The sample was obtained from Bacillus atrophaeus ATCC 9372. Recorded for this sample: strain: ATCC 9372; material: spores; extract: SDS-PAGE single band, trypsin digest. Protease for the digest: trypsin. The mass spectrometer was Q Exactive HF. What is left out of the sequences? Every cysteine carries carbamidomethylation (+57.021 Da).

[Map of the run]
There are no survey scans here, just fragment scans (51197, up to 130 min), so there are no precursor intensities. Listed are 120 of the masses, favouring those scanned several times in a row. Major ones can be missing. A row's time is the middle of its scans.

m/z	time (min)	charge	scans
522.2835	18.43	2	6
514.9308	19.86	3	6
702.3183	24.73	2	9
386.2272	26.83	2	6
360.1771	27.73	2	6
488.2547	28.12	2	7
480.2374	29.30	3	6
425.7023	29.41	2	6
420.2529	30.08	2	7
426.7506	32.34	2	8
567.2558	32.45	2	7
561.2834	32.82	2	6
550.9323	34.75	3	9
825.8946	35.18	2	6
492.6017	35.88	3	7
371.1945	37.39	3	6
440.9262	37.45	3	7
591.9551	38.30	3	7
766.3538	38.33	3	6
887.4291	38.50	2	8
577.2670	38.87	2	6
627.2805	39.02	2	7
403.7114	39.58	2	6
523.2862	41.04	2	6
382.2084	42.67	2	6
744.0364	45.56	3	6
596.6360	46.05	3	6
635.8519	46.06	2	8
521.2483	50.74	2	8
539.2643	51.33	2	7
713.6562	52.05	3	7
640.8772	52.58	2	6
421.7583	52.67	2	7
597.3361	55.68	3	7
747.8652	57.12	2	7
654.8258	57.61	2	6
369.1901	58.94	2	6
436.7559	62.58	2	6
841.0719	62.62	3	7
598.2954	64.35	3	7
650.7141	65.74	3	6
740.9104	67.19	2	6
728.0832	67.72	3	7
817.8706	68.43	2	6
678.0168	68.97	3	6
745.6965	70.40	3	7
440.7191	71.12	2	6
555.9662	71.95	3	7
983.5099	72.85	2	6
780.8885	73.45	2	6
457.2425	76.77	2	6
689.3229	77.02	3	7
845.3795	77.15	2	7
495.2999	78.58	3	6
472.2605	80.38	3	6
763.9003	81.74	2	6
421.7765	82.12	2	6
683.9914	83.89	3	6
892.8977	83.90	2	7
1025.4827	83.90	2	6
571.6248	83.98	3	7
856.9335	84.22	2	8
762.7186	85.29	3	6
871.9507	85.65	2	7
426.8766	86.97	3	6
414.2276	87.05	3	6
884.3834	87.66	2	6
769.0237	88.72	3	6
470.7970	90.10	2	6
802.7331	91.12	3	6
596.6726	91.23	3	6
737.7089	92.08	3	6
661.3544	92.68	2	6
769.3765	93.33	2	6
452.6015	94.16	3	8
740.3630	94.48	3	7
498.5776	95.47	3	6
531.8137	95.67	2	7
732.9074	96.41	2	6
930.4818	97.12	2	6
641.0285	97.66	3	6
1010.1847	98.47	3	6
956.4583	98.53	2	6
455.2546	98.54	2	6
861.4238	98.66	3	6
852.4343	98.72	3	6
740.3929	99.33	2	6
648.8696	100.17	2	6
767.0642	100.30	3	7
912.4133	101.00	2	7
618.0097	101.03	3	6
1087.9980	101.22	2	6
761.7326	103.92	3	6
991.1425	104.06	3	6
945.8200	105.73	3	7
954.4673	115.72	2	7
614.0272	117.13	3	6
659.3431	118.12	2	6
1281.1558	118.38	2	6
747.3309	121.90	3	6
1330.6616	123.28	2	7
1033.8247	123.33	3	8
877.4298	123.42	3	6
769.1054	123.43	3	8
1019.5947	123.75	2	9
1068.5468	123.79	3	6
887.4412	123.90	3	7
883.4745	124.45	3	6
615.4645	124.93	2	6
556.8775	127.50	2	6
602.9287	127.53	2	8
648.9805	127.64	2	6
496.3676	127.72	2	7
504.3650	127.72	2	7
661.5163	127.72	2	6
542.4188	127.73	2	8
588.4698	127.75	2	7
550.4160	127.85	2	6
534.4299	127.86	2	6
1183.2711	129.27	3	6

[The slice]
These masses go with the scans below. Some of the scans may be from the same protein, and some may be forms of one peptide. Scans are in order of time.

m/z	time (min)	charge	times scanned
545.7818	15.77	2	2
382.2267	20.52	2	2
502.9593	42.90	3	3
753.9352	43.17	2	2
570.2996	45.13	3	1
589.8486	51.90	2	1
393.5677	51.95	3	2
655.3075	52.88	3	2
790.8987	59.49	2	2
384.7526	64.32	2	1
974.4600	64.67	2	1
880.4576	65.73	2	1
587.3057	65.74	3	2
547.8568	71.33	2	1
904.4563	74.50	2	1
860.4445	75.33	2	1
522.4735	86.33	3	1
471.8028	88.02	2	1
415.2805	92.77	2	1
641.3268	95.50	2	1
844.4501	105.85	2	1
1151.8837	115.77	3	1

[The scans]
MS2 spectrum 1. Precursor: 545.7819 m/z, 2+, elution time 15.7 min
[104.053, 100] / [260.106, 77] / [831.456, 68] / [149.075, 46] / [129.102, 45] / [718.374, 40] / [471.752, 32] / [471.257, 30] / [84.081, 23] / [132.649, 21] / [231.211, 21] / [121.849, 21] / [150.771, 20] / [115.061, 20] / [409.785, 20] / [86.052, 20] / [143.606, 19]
ID: MQIEKDQAK - very likely, 90%
Source protein: Chorismate synthase (aroC, A0ABM5LY20)
Matched peaks: [(84.081, "imm K-NH3"), (104.053, "imm M"), (129.102, "y1-H2O"), (260.106, "b2"), (471.257, "y8-H2O++"), (471.752, "y8-NH3++"), (718.374, "y6"), (831.456, "y7")]

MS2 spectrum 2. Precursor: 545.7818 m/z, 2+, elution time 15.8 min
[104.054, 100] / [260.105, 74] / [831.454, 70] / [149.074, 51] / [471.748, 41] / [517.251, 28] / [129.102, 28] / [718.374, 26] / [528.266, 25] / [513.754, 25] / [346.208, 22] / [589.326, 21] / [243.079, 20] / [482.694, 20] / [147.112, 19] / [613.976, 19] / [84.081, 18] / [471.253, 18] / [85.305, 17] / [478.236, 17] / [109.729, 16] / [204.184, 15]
The same precursor as scan 1 and at about the same time. The peaks in common include that scan's b2, y6 and y7.
ID: MQIEKDQAK - near certain, 99%
Source protein: Chorismate synthase (aroC, A0ABM5LY20)
Matched peaks: [(84.081, "imm K-NH3"), (104.054, "imm M"), (129.102, "y1-H2O"), (147.112, "y1"), (243.079, "b2-NH3"), (260.105, "b2"), (346.208, "y3"), (471.253, "y8-H2O++"), (471.748, "y8-NH3++"), (589.326, "y5"), (718.374, "y6"), (831.454, "y7")]

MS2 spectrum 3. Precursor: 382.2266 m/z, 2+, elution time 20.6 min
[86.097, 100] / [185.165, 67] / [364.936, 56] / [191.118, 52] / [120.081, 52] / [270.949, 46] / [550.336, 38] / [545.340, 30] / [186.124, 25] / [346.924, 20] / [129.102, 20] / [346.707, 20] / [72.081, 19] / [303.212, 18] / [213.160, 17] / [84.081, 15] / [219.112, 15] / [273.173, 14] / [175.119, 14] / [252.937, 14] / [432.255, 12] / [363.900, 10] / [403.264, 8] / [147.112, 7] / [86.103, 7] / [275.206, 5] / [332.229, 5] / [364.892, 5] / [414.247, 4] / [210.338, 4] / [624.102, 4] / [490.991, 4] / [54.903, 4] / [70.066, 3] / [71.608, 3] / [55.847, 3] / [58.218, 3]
ID: FALGLSR - likely, 80%
Source protein: FMN/FAD-binding oxidoreductase (BATR1942_03215, A0ABM5LV28), if the peptide is right
Matched peaks: [(86.097, "imm L/I"), (120.081, "imm F"), (175.119, "y1"), (191.118, "a2"), (219.112, "b2"), (273.173, "y5++"), (414.247, "y4-H2O"), (432.255, "y4"), (545.340, "y5")]

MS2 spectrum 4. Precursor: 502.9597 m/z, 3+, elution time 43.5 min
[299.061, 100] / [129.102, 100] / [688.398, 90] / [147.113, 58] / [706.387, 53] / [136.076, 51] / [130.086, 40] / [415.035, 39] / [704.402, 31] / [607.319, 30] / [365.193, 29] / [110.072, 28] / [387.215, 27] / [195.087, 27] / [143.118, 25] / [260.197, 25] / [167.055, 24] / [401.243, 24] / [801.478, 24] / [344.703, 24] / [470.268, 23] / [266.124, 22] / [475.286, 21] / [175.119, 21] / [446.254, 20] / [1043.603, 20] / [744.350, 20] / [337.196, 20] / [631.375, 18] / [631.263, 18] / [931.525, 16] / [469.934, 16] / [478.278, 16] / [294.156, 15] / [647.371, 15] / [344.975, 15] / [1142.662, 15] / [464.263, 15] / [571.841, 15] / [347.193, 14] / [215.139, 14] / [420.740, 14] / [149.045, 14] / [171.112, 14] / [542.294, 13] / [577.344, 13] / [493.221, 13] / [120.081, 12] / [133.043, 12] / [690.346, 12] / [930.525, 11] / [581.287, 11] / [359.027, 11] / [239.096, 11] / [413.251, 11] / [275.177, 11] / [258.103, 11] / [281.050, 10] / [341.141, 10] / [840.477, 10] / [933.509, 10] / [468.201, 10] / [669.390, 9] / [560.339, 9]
ID: VAGHVLEIGGVKAEK - near certain, 99%
Source protein: Chorismate synthase (aroC, A0ABM5LY20)
Matched peaks: [(110.072, "imm H"), (129.102, "y1-H2O"), (130.086, "y1-NH3"), (143.118, "a2"), (147.113, "y1"), (171.112, "b2"), (195.087, "int. GH"), (266.124, "int. AGH"), (294.156, "int. GHV"), (337.196, "a4"), (344.703, "y7++"), (347.193, "y3"), (365.193, "b4"), (401.243, "y8++"), (446.254, "b5-H2O"), (464.263, "b5"), (469.934, "y14+++"), (470.268, "y14+++ 13C"), (475.286, "y4"), (571.841, "y11++"), (577.344, "b6"), (631.375, "y6"), (688.398, "y7"), (704.402, "y14++"), (706.387, "b7"), (801.478, "y8"), (930.525, "y9"), (933.509, "b10"), (1043.603, "y10"), (1142.662, "y11")]

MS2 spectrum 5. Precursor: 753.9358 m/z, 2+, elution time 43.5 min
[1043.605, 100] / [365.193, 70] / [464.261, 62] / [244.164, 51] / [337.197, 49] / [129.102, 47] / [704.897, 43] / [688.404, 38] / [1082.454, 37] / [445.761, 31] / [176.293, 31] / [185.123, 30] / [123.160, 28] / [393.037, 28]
The same neutral mass as scan 4, at another charge and at about the same time. Shared peaks include scan 4's b4, b5, y7 and y10.
ID: VAGHVLEIGGVKAEK - toss-up, 60%
Source protein: Chorismate synthase (aroC, A0ABM5LY20), if the peptide is right
Matched peaks: [(129.102, "y1-H2O"), (337.197, "a4"), (365.193, "b4"), (464.261, "b5"), (688.404, "y7"), (1043.605, "y10")]

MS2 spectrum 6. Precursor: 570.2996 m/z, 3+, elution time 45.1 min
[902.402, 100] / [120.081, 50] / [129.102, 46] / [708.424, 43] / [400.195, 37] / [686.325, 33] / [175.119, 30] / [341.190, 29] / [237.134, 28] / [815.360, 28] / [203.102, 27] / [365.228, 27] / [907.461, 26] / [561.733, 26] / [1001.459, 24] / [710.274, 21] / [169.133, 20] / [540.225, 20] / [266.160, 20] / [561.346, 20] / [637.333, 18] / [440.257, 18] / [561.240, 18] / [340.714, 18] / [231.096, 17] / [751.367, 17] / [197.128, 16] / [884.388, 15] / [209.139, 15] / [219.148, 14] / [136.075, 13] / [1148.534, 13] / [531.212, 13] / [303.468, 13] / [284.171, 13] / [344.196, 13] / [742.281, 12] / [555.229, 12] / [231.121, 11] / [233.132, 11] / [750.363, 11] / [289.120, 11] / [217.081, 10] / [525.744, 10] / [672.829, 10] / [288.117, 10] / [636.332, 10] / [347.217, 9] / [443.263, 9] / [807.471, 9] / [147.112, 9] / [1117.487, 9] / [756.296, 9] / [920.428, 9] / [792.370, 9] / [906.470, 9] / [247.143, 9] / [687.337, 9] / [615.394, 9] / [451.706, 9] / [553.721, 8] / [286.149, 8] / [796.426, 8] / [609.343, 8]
ID: KHVPVFVSEDMVGHK - near certain, 99%
Source protein: Small ribosomal subunit protein uS19 (rpsS, A0ABM5M3T6)
Matched peaks: [(120.081, "imm F"), (129.102, "y1-H2O"), (147.112, "y1"), (169.133, "int. VP-CO"), (197.128, "int. VP"), (209.139, "int. HV-CO"), (217.081, "int. SE"), (219.148, "int. VF-CO"), (237.134, "int. HV"), (247.143, "int. VF"), (266.160, "b2"), (284.171, "y2"), (286.149, "y5++"), (341.190, "y3"), (344.196, "int. PVF"), (347.217, "b3-H2O"), (365.228, "b3"), (440.257, "y4"), (443.263, "int. VPVF"), (451.706, "y8++"), (561.346, "b5"), (672.829, "y12++"), (686.325, "y6"), (708.424, "b6"), (807.471, "b7"), (815.360, "y7"), (884.388, "y8-H2O"), (902.402, "y8"), (1001.459, "y9"), (1148.534, "y10")]

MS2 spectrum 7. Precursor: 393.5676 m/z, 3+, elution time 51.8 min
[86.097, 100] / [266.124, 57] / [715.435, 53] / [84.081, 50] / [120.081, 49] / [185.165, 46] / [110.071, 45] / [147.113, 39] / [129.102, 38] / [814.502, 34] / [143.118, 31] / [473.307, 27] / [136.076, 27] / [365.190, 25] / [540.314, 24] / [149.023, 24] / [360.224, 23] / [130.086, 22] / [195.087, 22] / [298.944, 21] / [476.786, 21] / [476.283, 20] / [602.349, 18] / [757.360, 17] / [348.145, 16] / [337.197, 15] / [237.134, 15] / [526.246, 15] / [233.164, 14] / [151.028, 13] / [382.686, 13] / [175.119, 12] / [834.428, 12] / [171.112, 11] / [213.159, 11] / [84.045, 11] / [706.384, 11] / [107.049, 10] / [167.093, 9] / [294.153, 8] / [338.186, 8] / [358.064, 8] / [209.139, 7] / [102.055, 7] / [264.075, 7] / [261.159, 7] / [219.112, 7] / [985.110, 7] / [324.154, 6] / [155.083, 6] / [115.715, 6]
Against scan 4, this peptide measures about 328.18 Da lighter. The peaks in common include that scan's b2, b4, b7 and y1. Shifted by that mass: that scan's y7 to 360.224 (y4 here), y8 to 473.307 (y5 here), y9 to 602.349 (y6 here), y10 to 715.435 (y7 here), y11 to 814.502 (y8 here).
ID: VAGHVLEIGGVK - near certain, 99%
Source protein: Chorismate synthase (aroC, A0ABM5LY20)
Matched peaks: [(84.045, "imm E-H2O"), (84.081, "imm K-NH3"), (86.097, "imm L/I"), (102.055, "imm E"), (110.071, "imm H"), (129.102, "y1-H2O"), (130.086, "y1-NH3"), (143.118, "a2"), (147.113, "y1"), (167.093, "int. GH-CO"), (171.112, "b2"), (185.165, "int. VL-CO"), (195.087, "int. GH"), (209.139, "int. HV-CO"), (213.159, "int. VL"), (237.134, "int. HV"), (266.124, "int. AGH"), (294.153, "int. GHV"), (337.197, "a4"), (360.224, "y4"), (365.190, "b4"), (473.307, "y5"), (476.283, "y9++"), (476.786, "y9++ 13C"), (540.314, "y11++"), (602.349, "y6"), (706.384, "b7"), (715.435, "y7"), (814.502, "y8")]

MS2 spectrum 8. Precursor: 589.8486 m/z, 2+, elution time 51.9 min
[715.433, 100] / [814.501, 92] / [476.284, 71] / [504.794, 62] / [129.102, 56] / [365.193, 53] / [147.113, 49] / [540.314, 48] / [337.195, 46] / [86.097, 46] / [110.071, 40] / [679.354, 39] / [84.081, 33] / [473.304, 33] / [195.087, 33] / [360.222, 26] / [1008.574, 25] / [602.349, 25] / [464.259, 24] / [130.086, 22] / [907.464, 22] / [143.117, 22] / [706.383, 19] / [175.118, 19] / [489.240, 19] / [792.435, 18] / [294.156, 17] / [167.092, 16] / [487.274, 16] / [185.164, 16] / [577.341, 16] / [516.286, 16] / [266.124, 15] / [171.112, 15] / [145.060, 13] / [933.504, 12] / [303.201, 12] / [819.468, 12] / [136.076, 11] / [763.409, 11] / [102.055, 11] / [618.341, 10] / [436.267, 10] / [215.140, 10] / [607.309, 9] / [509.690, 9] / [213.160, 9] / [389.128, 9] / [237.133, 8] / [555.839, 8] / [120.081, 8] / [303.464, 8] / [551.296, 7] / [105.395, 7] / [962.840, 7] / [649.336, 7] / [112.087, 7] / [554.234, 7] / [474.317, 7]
Same neutral mass as scan 7, in a different charge state and at about the same time. Shared peaks include that scan's y1, y4, y5, y6, y7, y8, y9++ and y11++.
ID: VAGHVLEIGGVK - near certain, 99%
Source protein: Chorismate synthase (aroC, A0ABM5LY20)
Matched peaks: [(84.081, "imm K-NH3"), (86.097, "imm L/I"), (102.055, "imm E"), (110.071, "imm H"), (129.102, "y1-H2O"), (130.086, "y1-NH3"), (143.117, "a2"), (147.113, "y1"), (167.092, "int. GH-CO"), (171.112, "b2"), (185.164, "int. VL-CO"), (195.087, "int. GH"), (213.160, "int. VL"), (237.133, "int. HV"), (266.124, "int. AGH"), (294.156, "int. GHV"), (303.201, "y3"), (337.195, "a4"), (360.222, "y4"), (365.193, "b4"), (436.267, "a5"), (464.259, "b5"), (473.304, "y5"), (476.284, "y9++"), (504.794, "y10++"), (540.314, "y11++"), (577.341, "b6"), (602.349, "y6"), (706.383, "b7"), (715.433, "y7"), (814.501, "y8"), (819.468, "b8"), (933.504, "b10"), (1008.574, "y10")]
Looks chimeric with: SGEDLYNQVR, charge 2, m/z 590.78; its peaks: b2 145.060, y1 175.118, b4 389.128, y4 516.286, y5 679.354, y6 792.435, y7 907.464

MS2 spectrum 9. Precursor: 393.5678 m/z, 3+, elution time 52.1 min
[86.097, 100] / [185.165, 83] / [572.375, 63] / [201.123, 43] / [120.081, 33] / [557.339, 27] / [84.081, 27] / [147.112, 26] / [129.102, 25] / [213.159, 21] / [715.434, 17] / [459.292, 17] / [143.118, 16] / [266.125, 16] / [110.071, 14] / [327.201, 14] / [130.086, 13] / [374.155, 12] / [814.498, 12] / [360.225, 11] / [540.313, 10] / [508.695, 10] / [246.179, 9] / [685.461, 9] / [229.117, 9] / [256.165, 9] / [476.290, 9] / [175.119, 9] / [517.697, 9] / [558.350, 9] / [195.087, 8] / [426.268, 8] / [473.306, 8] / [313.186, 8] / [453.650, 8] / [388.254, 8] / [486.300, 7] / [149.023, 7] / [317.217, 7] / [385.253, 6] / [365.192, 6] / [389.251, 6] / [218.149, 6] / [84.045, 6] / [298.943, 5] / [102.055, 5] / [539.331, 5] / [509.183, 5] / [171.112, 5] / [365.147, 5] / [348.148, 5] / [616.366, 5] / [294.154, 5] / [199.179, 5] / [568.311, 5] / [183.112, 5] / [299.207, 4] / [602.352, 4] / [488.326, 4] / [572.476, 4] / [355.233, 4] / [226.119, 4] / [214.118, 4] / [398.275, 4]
Same precursor as scan 7 and at about the same time. Shared peaks include scan 7's y1, y4, y5, y6, y7, y8, y9++ and y11++.
ID: VAGHVLEIGGVK - near certain, 99%
Source protein: Chorismate synthase (aroC, A0ABM5LY20)
Matched peaks: [(84.045, "imm E-H2O"), (84.081, "imm K-NH3"), (86.097, "imm L/I"), (102.055, "imm E"), (110.071, "imm H"), (129.102, "y1-H2O"), (130.086, "y1-NH3"), (143.118, "a2"), (147.112, "y1"), (171.112, "b2"), (214.118, "int. GGV"), (246.179, "y2"), (266.125, "int. AGH"), (294.154, "int. GHV"), (327.201, "int. IGGV"), (360.225, "y4"), (365.192, "b4"), (473.306, "y5"), (476.290, "y9++"), (540.313, "y11++"), (602.352, "y6"), (715.434, "y7"), (814.498, "y8")]
Looks chimeric with: VILAAAVK, charge 2, m/z 392.77; its peaks: b2 213.159, y3 317.217, y4 388.254, y5 459.292, y6 572.375, y7 685.461

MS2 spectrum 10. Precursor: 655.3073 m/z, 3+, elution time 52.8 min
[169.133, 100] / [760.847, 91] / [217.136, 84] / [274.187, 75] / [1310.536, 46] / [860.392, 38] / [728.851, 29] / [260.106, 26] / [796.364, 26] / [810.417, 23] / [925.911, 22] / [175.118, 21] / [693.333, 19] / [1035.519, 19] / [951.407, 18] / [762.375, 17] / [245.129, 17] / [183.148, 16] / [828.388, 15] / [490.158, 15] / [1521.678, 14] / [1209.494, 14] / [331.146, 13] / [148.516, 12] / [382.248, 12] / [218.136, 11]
ID: IMGAAPITEEEENEM[+15.9949]KR - near certain, 99%
Source protein: Chorismate synthase (aroC, A0ABM5LY20)
Matched peaks: [(175.118, "y1"), (217.136, "a2"), (245.129, "b2"), (260.106, "int. MGA"), (693.333, "y5"), (760.847, "y12++"), (796.364, "y13++"), (828.388, "y15-CH4SO++"), (860.392, "y15++"), (925.911, "y16++"), (951.407, "y7"), (1209.494, "y9"), (1310.536, "y10")]

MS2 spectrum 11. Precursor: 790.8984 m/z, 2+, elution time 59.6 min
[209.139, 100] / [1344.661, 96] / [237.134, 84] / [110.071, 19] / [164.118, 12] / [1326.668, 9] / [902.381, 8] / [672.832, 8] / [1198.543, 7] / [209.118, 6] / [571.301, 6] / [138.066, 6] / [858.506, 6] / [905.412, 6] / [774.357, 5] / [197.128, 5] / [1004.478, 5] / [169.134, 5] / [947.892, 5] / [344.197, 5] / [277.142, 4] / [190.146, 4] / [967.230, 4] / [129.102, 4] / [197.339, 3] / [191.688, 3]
ID: HVPVFVSEDMVGHK - toss-up, 60%
Source protein: Small ribosomal subunit protein uS19 (rpsS, A0ABM5M3T6), if the peptide is right
Matched peaks: [(110.071, "imm H"), (129.102, "y1-H2O"), (169.134, "int. VP-CO"), (197.128, "int. VP"), (209.139, "a2"), (237.134, "b2"), (344.197, "int. PVF"), (571.301, "y5"), (672.832, "y12++"), (1326.668, "y12-H2O"), (1344.661, "y12")]

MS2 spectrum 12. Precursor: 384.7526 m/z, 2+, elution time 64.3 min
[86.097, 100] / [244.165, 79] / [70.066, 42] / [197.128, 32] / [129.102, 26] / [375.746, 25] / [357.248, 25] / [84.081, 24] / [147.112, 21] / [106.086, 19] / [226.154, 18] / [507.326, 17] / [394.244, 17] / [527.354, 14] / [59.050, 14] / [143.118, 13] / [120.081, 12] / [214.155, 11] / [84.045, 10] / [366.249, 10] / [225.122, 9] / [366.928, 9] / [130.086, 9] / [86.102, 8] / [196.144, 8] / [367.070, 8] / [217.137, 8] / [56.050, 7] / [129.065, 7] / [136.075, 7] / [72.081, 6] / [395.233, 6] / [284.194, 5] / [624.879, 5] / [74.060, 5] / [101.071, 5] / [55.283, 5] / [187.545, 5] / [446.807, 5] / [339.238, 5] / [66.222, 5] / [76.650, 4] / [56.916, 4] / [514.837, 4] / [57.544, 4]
ID: QLGLLPK - near certain, 99%
Source protein: Nucleoside permease (BATR1942_17745, A0ABM5M315)
Matched peaks: [(70.066, "imm P"), (84.045, "imm Q-NH3"), (84.081, "imm K-NH3"), (86.097, "imm L/I"), (101.071, "a1"), (129.102, "y1-H2O"), (130.086, "y1-NH3"), (147.112, "y1"), (214.155, "a2"), (225.122, "b2-NH3"), (226.154, "y2-H2O"), (244.165, "y2"), (284.194, "int. LGL"), (339.238, "y3-H2O"), (357.248, "y3"), (375.746, "parent-H2O++"), (394.244, "b4-H2O"), (395.233, "b4-NH3"), (507.326, "b5-H2O"), (527.354, "y5")]

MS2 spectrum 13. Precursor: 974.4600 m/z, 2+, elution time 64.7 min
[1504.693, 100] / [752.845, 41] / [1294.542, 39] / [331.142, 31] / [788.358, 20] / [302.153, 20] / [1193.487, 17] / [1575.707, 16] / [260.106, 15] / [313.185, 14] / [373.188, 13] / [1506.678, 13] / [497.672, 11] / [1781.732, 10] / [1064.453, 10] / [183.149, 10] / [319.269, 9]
Compared with scan 10, the neutral mass is about 15.99 Da lighter. Shifted by that mass, divided by the ion's charge: scan 10's y9 to 1193.487, y10 to 1294.542, y12++ to 752.845, y13++ to 788.358.
ID: IMGAAPITEEEENEMKR - very likely, 90%
Source protein: Chorismate synthase (aroC, A0ABM5LY20)
Matched peaks: [(302.153, "b3"), (331.142, "int. MGAA"), (373.188, "b4"), (752.845, "y12++"), (788.358, "y13++"), (1064.453, "y8"), (1193.487, "y9"), (1294.542, "y10"), (1504.693, "y12"), (1575.707, "y13")]

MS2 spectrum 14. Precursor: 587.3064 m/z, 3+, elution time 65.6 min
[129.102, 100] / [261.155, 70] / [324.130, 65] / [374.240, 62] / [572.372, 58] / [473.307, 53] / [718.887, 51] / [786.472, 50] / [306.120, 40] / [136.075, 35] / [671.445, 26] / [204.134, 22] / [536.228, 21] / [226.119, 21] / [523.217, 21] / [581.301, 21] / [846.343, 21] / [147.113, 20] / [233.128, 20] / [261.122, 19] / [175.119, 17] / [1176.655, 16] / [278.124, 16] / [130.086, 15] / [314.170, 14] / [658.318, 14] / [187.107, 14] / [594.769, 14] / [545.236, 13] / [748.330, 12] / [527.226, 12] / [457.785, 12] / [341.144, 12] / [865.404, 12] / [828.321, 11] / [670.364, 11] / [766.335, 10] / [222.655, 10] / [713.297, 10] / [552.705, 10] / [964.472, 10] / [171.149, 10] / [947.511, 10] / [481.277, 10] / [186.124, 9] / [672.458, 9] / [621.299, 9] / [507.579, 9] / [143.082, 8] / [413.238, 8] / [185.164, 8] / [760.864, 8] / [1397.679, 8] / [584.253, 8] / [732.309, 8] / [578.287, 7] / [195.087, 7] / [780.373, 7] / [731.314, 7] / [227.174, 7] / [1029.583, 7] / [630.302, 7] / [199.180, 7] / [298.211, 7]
ID: EGHPYFDKDVVVIGGK - near certain, 99%
Source protein: FAD-dependent disulfide oxidoreductase (BATR1942_09355, A0ABN3ZC93)
Matched peaks: [(129.102, "y1-H2O"), (130.086, "y1-NH3"), (136.075, "imm Y"), (147.113, "y1"), (186.124, "y2-H2O"), (187.107, "y2-NH3"), (195.087, "int. GH"), (204.134, "y2"), (233.128, "int. PY-CO"), (261.122, "int. PY"), (261.155, "y3"), (298.211, "int. VVV"), (306.120, "b3-H2O"), (314.170, "int. DVV"), (324.130, "b3"), (374.240, "y4"), (413.238, "int. DVVV"), (457.785, "y9++"), (473.307, "y5"), (523.217, "int. PYFD"), (536.228, "b9-H2O++"), (545.236, "b9++"), (572.372, "y6"), (581.301, "parent-H2O+++"), (594.769, "b10++"), (670.364, "y12++"), (671.445, "y7"), (713.297, "b6-H2O"), (718.887, "y13++"), (731.314, "b6"), (766.335, "int. PYFDKD"), (786.472, "y8"), (828.321, "b7-H2O"), (846.343, "b7"), (1029.583, "y10"), (1176.655, "y11")]

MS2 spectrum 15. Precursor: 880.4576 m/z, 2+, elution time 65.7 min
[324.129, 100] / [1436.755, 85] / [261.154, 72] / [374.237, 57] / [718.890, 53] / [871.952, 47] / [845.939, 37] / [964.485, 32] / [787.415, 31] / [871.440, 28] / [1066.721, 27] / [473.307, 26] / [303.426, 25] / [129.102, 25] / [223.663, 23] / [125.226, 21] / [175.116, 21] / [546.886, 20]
Same neutral mass as scan 14, at another charge and at about the same time. Recurring here: scan 14's b3, y3, y4, y5 and y13++.
ID: EGHPYFDKDVVVIGGK - very likely, 90%
Source protein: FAD-dependent disulfide oxidoreductase (BATR1942_09355, A0ABN3ZC93)
Matched peaks: [(129.102, "y1-H2O"), (261.154, "y3"), (324.129, "b3"), (374.237, "y4"), (473.307, "y5"), (718.890, "y13++"), (787.415, "y14++"), (871.440, "parent-H2O++"), (871.952, "parent-NH3++"), (1436.755, "y13")]

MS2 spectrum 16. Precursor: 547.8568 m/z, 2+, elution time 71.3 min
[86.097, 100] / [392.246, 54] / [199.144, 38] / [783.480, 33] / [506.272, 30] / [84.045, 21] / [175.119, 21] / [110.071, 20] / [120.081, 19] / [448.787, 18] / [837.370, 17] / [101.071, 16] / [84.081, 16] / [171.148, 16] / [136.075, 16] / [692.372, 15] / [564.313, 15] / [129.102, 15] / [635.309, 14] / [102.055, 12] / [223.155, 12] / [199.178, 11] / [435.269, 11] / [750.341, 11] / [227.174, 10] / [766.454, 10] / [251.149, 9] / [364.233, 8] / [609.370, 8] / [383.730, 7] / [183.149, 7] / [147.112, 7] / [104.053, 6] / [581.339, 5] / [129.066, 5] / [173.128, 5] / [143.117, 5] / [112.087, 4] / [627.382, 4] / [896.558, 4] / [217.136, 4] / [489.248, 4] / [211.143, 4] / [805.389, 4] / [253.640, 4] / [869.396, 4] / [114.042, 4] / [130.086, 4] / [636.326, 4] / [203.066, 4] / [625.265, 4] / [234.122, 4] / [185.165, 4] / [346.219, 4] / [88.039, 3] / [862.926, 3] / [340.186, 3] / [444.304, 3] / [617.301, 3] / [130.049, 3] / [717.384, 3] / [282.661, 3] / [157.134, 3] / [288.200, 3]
ID: VVIPIELRR - very likely, 90%
Source protein: Transition state transcriptional regulatory protein AbrB (BATR1942_18795, A0ABM5M3F2)
Matched peaks: [(84.045, "imm E-H2O"), (86.097, "imm L/I"), (102.055, "imm E"), (112.087, "imm R-NH3"), (171.148, "a2"), (175.119, "y1"), (183.149, "int. IP-CO"), (199.144, "b2"), (211.143, "int. IP"), (340.186, "int. PIE"), (383.730, "y6-NH3++"), (392.246, "y6++"), (444.304, "y3"), (448.787, "y7++"), (609.370, "int. PIELR"), (766.454, "y6-NH3"), (783.480, "y6"), (896.558, "y7")]

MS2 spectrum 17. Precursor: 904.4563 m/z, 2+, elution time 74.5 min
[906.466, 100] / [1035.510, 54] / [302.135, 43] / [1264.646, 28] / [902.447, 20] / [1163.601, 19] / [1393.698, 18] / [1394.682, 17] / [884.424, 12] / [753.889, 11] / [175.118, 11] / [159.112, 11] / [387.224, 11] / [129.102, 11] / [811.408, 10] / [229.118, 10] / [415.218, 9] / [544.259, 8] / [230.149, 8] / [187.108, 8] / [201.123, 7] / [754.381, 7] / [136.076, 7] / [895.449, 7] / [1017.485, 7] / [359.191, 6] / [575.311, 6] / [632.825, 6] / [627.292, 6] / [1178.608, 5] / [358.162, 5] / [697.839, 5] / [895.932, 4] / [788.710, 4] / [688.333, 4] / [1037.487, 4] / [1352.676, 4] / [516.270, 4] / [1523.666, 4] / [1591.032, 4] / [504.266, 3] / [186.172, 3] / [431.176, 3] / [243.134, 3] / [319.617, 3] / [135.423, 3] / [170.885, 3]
ID: SVDIETKEPFSASIER - near certain, 99%
Source protein: Chorismate synthase (aroC, A0ABM5LY20)
Matched peaks: [(159.112, "a2"), (175.118, "y1"), (187.108, "b2"), (201.123, "int. SI"), (229.118, "int. DI"), (230.149, "int. TK"), (243.134, "int. IE"), (302.135, "b3"), (358.162, "int. DIE"), (359.191, "int. ETK"), (387.224, "a4"), (415.218, "b4"), (544.259, "b5"), (575.311, "y5"), (627.292, "b6-H2O"), (632.825, "y11++"), (688.333, "y12-H2O++"), (753.889, "y13++"), (811.408, "y14++"), (884.424, "b8-H2O"), (895.449, "parent-H2O++"), (895.932, "parent-NH3++"), (902.447, "b8"), (906.466, "y8"), (1017.485, "y9-H2O"), (1035.510, "y9"), (1163.601, "y10"), (1264.646, "y11"), (1393.698, "y12")]

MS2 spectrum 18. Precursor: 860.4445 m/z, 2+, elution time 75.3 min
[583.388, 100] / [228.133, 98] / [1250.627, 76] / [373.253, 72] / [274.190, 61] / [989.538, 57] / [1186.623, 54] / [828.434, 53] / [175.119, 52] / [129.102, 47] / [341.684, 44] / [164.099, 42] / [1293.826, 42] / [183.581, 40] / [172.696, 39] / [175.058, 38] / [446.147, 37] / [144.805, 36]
ID: LGGLEGGM[+15.9949]TTGM[+15.9949]PIVVR - very likely, 90%
Source protein: Chorismate synthase (aroC, A0ABM5LY20)
Matched peaks: [(175.119, "y1"), (228.133, "b3"), (274.190, "y2"), (373.253, "y3"), (583.388, "y5"), (828.434, "parent-CH4SO++"), (989.538, "y9"), (1186.623, "y12-CH4SO"), (1250.627, "y12")]

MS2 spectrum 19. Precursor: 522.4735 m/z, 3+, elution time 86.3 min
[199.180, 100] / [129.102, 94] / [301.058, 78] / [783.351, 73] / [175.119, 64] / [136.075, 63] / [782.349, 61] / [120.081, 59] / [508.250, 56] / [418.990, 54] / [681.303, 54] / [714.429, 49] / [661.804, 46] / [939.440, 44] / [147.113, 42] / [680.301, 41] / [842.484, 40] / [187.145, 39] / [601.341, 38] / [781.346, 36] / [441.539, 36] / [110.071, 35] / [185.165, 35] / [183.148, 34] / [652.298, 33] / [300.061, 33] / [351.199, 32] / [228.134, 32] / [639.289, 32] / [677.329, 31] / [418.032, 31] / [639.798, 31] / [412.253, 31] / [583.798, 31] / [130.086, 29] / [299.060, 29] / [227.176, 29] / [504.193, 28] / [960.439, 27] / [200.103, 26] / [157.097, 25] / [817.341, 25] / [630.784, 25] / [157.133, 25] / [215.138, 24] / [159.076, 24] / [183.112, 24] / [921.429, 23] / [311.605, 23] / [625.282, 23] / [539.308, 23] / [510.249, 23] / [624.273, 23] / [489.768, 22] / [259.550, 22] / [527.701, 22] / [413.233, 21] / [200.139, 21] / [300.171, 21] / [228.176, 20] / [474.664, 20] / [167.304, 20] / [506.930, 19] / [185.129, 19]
ID: no reliable match

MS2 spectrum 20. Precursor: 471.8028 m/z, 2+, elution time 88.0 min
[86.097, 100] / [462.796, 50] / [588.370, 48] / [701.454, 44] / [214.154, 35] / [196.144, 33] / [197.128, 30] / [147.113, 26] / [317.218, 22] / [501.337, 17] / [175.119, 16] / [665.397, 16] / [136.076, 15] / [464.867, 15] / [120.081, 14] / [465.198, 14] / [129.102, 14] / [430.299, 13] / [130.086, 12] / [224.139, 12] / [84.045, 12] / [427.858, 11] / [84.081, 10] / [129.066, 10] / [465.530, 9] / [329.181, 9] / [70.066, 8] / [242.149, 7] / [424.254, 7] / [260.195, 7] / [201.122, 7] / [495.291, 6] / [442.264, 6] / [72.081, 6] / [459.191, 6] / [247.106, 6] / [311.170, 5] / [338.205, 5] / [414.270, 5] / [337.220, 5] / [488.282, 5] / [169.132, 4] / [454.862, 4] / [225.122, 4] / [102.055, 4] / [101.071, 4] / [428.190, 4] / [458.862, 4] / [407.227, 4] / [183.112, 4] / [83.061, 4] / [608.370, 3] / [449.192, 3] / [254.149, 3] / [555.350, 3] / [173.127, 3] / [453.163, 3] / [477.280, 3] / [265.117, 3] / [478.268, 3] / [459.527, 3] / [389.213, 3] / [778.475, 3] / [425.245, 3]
ID: QILSALGIK - near certain, 99%
Source protein: Chorismate synthase (aroC, A0ABM5LY20)
Matched peaks: [(84.045, "imm Q-NH3"), (84.081, "imm K-NH3"), (86.097, "imm L/I"), (101.071, "a1"), (129.102, "y1-H2O"), (130.086, "y1-NH3"), (147.113, "y1"), (173.127, "int. LS-CO"), (183.112, "int. LS-H2O"), (201.122, "int. LS"), (214.154, "a2"), (224.139, "b2-H2O"), (225.122, "b2-NH3"), (242.149, "b2"), (260.195, "y2"), (317.218, "y3"), (329.181, "int. SALG"), (337.220, "b3-H2O"), (338.205, "b3-NH3"), (414.270, "a4"), (424.254, "b4-H2O"), (430.299, "y4"), (442.264, "b4"), (462.796, "parent-H2O++"), (495.291, "b5-H2O"), (501.337, "y5"), (588.370, "y6"), (608.370, "b6-H2O"), (665.397, "b7-H2O"), (701.454, "y7"), (778.475, "b8-H2O")]

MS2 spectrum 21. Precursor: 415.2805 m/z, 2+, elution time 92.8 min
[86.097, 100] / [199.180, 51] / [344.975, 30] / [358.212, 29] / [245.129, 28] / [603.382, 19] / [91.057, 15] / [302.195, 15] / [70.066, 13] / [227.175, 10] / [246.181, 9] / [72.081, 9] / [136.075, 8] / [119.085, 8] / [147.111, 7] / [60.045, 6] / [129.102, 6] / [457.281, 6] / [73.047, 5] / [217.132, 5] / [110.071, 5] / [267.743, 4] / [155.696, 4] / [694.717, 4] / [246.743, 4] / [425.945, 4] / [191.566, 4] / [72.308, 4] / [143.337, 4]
ID: ILPFIVK - likely, 80%
Source protein: Nucleoside permease (BATR1942_17745, A0ABM5M315), if the peptide is right
Matched peaks: [(70.066, "imm P"), (72.081, "imm V"), (86.097, "imm L/I"), (129.102, "y1-H2O"), (147.111, "y1"), (199.180, "a2"), (217.132, "int. PF-CO"), (227.175, "b2"), (245.129, "int. PF"), (246.181, "y2"), (302.195, "y5++"), (358.212, "int. LPF"), (457.281, "int. PFIV"), (603.382, "y5")]

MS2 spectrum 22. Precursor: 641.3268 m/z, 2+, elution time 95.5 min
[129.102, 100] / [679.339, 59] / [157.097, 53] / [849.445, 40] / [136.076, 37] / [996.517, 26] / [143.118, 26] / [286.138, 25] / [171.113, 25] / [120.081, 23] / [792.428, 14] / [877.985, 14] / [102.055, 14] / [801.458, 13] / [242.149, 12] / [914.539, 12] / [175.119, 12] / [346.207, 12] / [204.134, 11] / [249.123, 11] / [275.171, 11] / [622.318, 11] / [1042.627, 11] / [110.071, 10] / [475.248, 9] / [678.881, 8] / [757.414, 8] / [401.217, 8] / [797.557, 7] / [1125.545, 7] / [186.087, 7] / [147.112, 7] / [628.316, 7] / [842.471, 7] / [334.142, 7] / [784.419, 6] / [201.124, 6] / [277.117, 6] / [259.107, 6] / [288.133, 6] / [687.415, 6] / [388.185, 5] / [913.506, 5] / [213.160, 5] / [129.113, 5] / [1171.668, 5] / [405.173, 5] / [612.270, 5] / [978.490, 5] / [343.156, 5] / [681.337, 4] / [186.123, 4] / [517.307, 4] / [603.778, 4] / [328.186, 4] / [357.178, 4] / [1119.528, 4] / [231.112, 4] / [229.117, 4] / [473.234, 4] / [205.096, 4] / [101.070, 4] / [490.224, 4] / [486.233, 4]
ID: GVEFGIGFEAAGK - near certain, 99%
Source protein: Chorismate synthase (aroC, A0ABM5LY20)
Matched peaks: [(102.055, "imm E"), (120.081, "imm F"), (129.102, "a2"), (143.118, "int. GI-CO"), (147.112, "y1"), (157.097, "b2"), (171.113, "int. GI"), (186.123, "y2-H2O"), (201.124, "int. VE-CO"), (204.134, "y2"), (205.096, "int. FG"), (229.117, "int. VE"), (249.123, "int. EF-CO"), (259.107, "int. EF-H2O"), (275.171, "y3"), (277.117, "int. EF"), (286.138, "b3"), (346.207, "y4"), (405.173, "int. GFEA"), (475.248, "y5"), (490.224, "b5"), (622.318, "y6"), (679.339, "y7"), (792.428, "y8"), (849.445, "y9"), (996.517, "y10"), (1125.545, "y11")]

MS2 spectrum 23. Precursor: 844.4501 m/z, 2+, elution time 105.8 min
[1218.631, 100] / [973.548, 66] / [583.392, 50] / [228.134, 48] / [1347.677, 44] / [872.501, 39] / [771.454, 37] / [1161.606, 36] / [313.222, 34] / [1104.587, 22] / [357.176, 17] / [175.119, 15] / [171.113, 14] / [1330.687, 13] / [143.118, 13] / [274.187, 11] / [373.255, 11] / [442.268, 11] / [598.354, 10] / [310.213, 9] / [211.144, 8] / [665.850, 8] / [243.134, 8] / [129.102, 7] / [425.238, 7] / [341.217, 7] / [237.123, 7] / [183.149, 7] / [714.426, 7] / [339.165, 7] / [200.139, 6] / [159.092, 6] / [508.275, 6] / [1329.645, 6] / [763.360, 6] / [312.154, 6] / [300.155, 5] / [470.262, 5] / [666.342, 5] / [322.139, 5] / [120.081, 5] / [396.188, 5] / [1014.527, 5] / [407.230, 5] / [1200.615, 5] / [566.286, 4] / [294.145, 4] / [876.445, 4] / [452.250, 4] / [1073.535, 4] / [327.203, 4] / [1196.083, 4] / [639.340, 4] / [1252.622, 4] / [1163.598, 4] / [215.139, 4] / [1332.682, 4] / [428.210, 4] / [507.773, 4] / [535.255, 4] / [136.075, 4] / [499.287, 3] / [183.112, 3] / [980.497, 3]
Against scan 18, the neutral mass is about 31.99 Da lighter. Recurring here: scan 18's b3, y1, y2, y3 and y5. Shifted by that mass: scan 18's y12 to 1218.631.
ID: LGGLEGGMTTGMPIVVR - near certain, 99%
Source protein: Chorismate synthase (aroC, A0ABM5LY20)
Matched peaks: [(143.118, "a2"), (171.113, "b2"), (175.119, "y1"), (183.149, "int. PI-CO"), (200.139, "a3"), (211.144, "int. PI"), (215.139, "int. LE-CO"), (228.134, "b3"), (243.134, "int. LE"), (274.187, "y2"), (300.155, "int. GLE"), (310.213, "int. PIV"), (313.222, "a4"), (341.217, "b4"), (357.176, "int. GGLE"), (373.255, "y3"), (442.268, "a5"), (452.250, "b5-H2O"), (470.262, "b5"), (566.286, "b7-H2O"), (583.392, "y5"), (714.426, "y6"), (771.454, "y7"), (872.501, "y8"), (973.548, "y9"), (1104.587, "y10"), (1161.606, "y11"), (1200.615, "y12-H2O"), (1218.631, "y12"), (1347.677, "y13")]

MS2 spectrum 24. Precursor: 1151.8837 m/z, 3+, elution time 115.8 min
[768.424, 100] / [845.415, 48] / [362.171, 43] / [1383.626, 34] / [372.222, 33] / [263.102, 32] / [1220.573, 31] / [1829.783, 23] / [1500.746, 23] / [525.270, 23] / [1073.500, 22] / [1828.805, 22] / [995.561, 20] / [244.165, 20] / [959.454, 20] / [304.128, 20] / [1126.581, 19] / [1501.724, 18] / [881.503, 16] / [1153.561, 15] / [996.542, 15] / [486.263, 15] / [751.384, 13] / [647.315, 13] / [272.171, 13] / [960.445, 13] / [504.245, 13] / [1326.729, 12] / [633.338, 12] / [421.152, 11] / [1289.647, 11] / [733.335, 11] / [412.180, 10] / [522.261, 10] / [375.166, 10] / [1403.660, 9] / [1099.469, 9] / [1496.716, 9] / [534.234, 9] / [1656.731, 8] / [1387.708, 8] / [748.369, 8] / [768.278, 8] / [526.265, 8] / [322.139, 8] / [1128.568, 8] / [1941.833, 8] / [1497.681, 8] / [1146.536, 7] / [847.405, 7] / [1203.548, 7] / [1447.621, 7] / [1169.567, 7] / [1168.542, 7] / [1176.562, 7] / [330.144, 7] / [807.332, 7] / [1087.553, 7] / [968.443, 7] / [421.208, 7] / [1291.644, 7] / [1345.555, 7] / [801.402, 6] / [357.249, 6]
ID: GTYVTPYCIIATGYYDNPNYMNLPGEQLPK selected as M+1 - very likely, 85%
Source protein: FAD-dependent disulfide oxidoreductase (BATR1942_09355, A0ABN3ZC93)
Matched peaks: [(244.165, "y2"), (304.128, "b3-H2O"), (322.139, "b3"), (357.249, "y3"), (362.171, "int. TPY"), (375.166, "int. PNY"), (412.180, "int. PGEQ"), (421.152, "int. PYC"), (421.208, "b4"), (504.245, "b5-H2O"), (522.261, "b5"), (534.234, "int. PYCI"), (733.335, "int. PNYMNL"), (768.424, "y7"), (881.503, "y8"), (995.561, "y9"), (1126.581, "y10"), (1289.647, "y11"), (1500.746, "y13")]

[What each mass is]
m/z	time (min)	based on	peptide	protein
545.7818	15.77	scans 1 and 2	MQIEKDQAK	aroC
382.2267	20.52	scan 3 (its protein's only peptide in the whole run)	FALGLSR (uncertain)	FMN/FAD-binding oxidoreductase (A0ABM5LV28), if the peptide is right (rests on one peptide)
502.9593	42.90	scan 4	VAGHVLEIGGVKAEK	aroC
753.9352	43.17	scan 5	VAGHVLEIGGVKAEK (uncertain)	aroC, if the peptide is right
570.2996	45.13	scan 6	KHVPVFVSEDMVGHK	rpsS
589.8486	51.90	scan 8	VAGHVLEIGGVK	aroC
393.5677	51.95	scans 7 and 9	VAGHVLEIGGVK	aroC
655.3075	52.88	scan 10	IMGAAPITEEEENEM[+15.9949]KR	aroC
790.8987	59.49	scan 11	HVPVFVSEDMVGHK (uncertain)	rpsS, if the peptide is right
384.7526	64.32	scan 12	QLGLLPK	Nucleoside permease (A0ABM5M315)
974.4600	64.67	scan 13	IMGAAPITEEEENEMKR	aroC
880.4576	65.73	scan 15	EGHPYFDKDVVVIGGK	FAD-dependent disulfide oxidoreductase (A0ABN3ZC93)
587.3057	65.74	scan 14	EGHPYFDKDVVVIGGK	FAD-dependent disulfide oxidoreductase (A0ABN3ZC93)
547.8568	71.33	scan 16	VVIPIELRR	Transition state transcriptional regulatory protein AbrB (A0ABM5M3F2)
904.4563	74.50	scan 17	SVDIETKEPFSASIER	aroC
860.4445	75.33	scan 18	LGGLEGGM[+15.9949]TTGM[+15.9949]PIVVR	aroC
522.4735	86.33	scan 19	unlabelled	-
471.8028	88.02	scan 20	QILSALGIK	aroC
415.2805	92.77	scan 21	ILPFIVK (uncertain)	Nucleoside permease (A0ABM5M315), if the peptide is right
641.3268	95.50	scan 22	GVEFGIGFEAAGK	aroC
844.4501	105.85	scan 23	LGGLEGGMTTGMPIVVR	aroC
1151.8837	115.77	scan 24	GTYVTPYCIIATGYYDNPNYMNLPGEQLPK selected as M+1	FAD-dependent disulfide oxidoreductase (A0ABN3ZC93)

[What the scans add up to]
- Scans 1, 2, 4, 7, 8, 9, 10, 13, 17, 18, 20, 22 and 23: 8 peptides of Chorismate synthase (aroC, A0ABM5LY20). These scans cover residues 49-57, 87-103, 150-173, 257-269, 293-309 and 324-339 of its 390 residues. Scan 5 may belong here too.
- Scans 14, 15 and 24: 2 peptides of FAD-dependent disulfide oxidoreductase (BATR1942_09355, A0ABN3ZC93). These scans cover residues 115-144 and 151-166 of its 324 residues.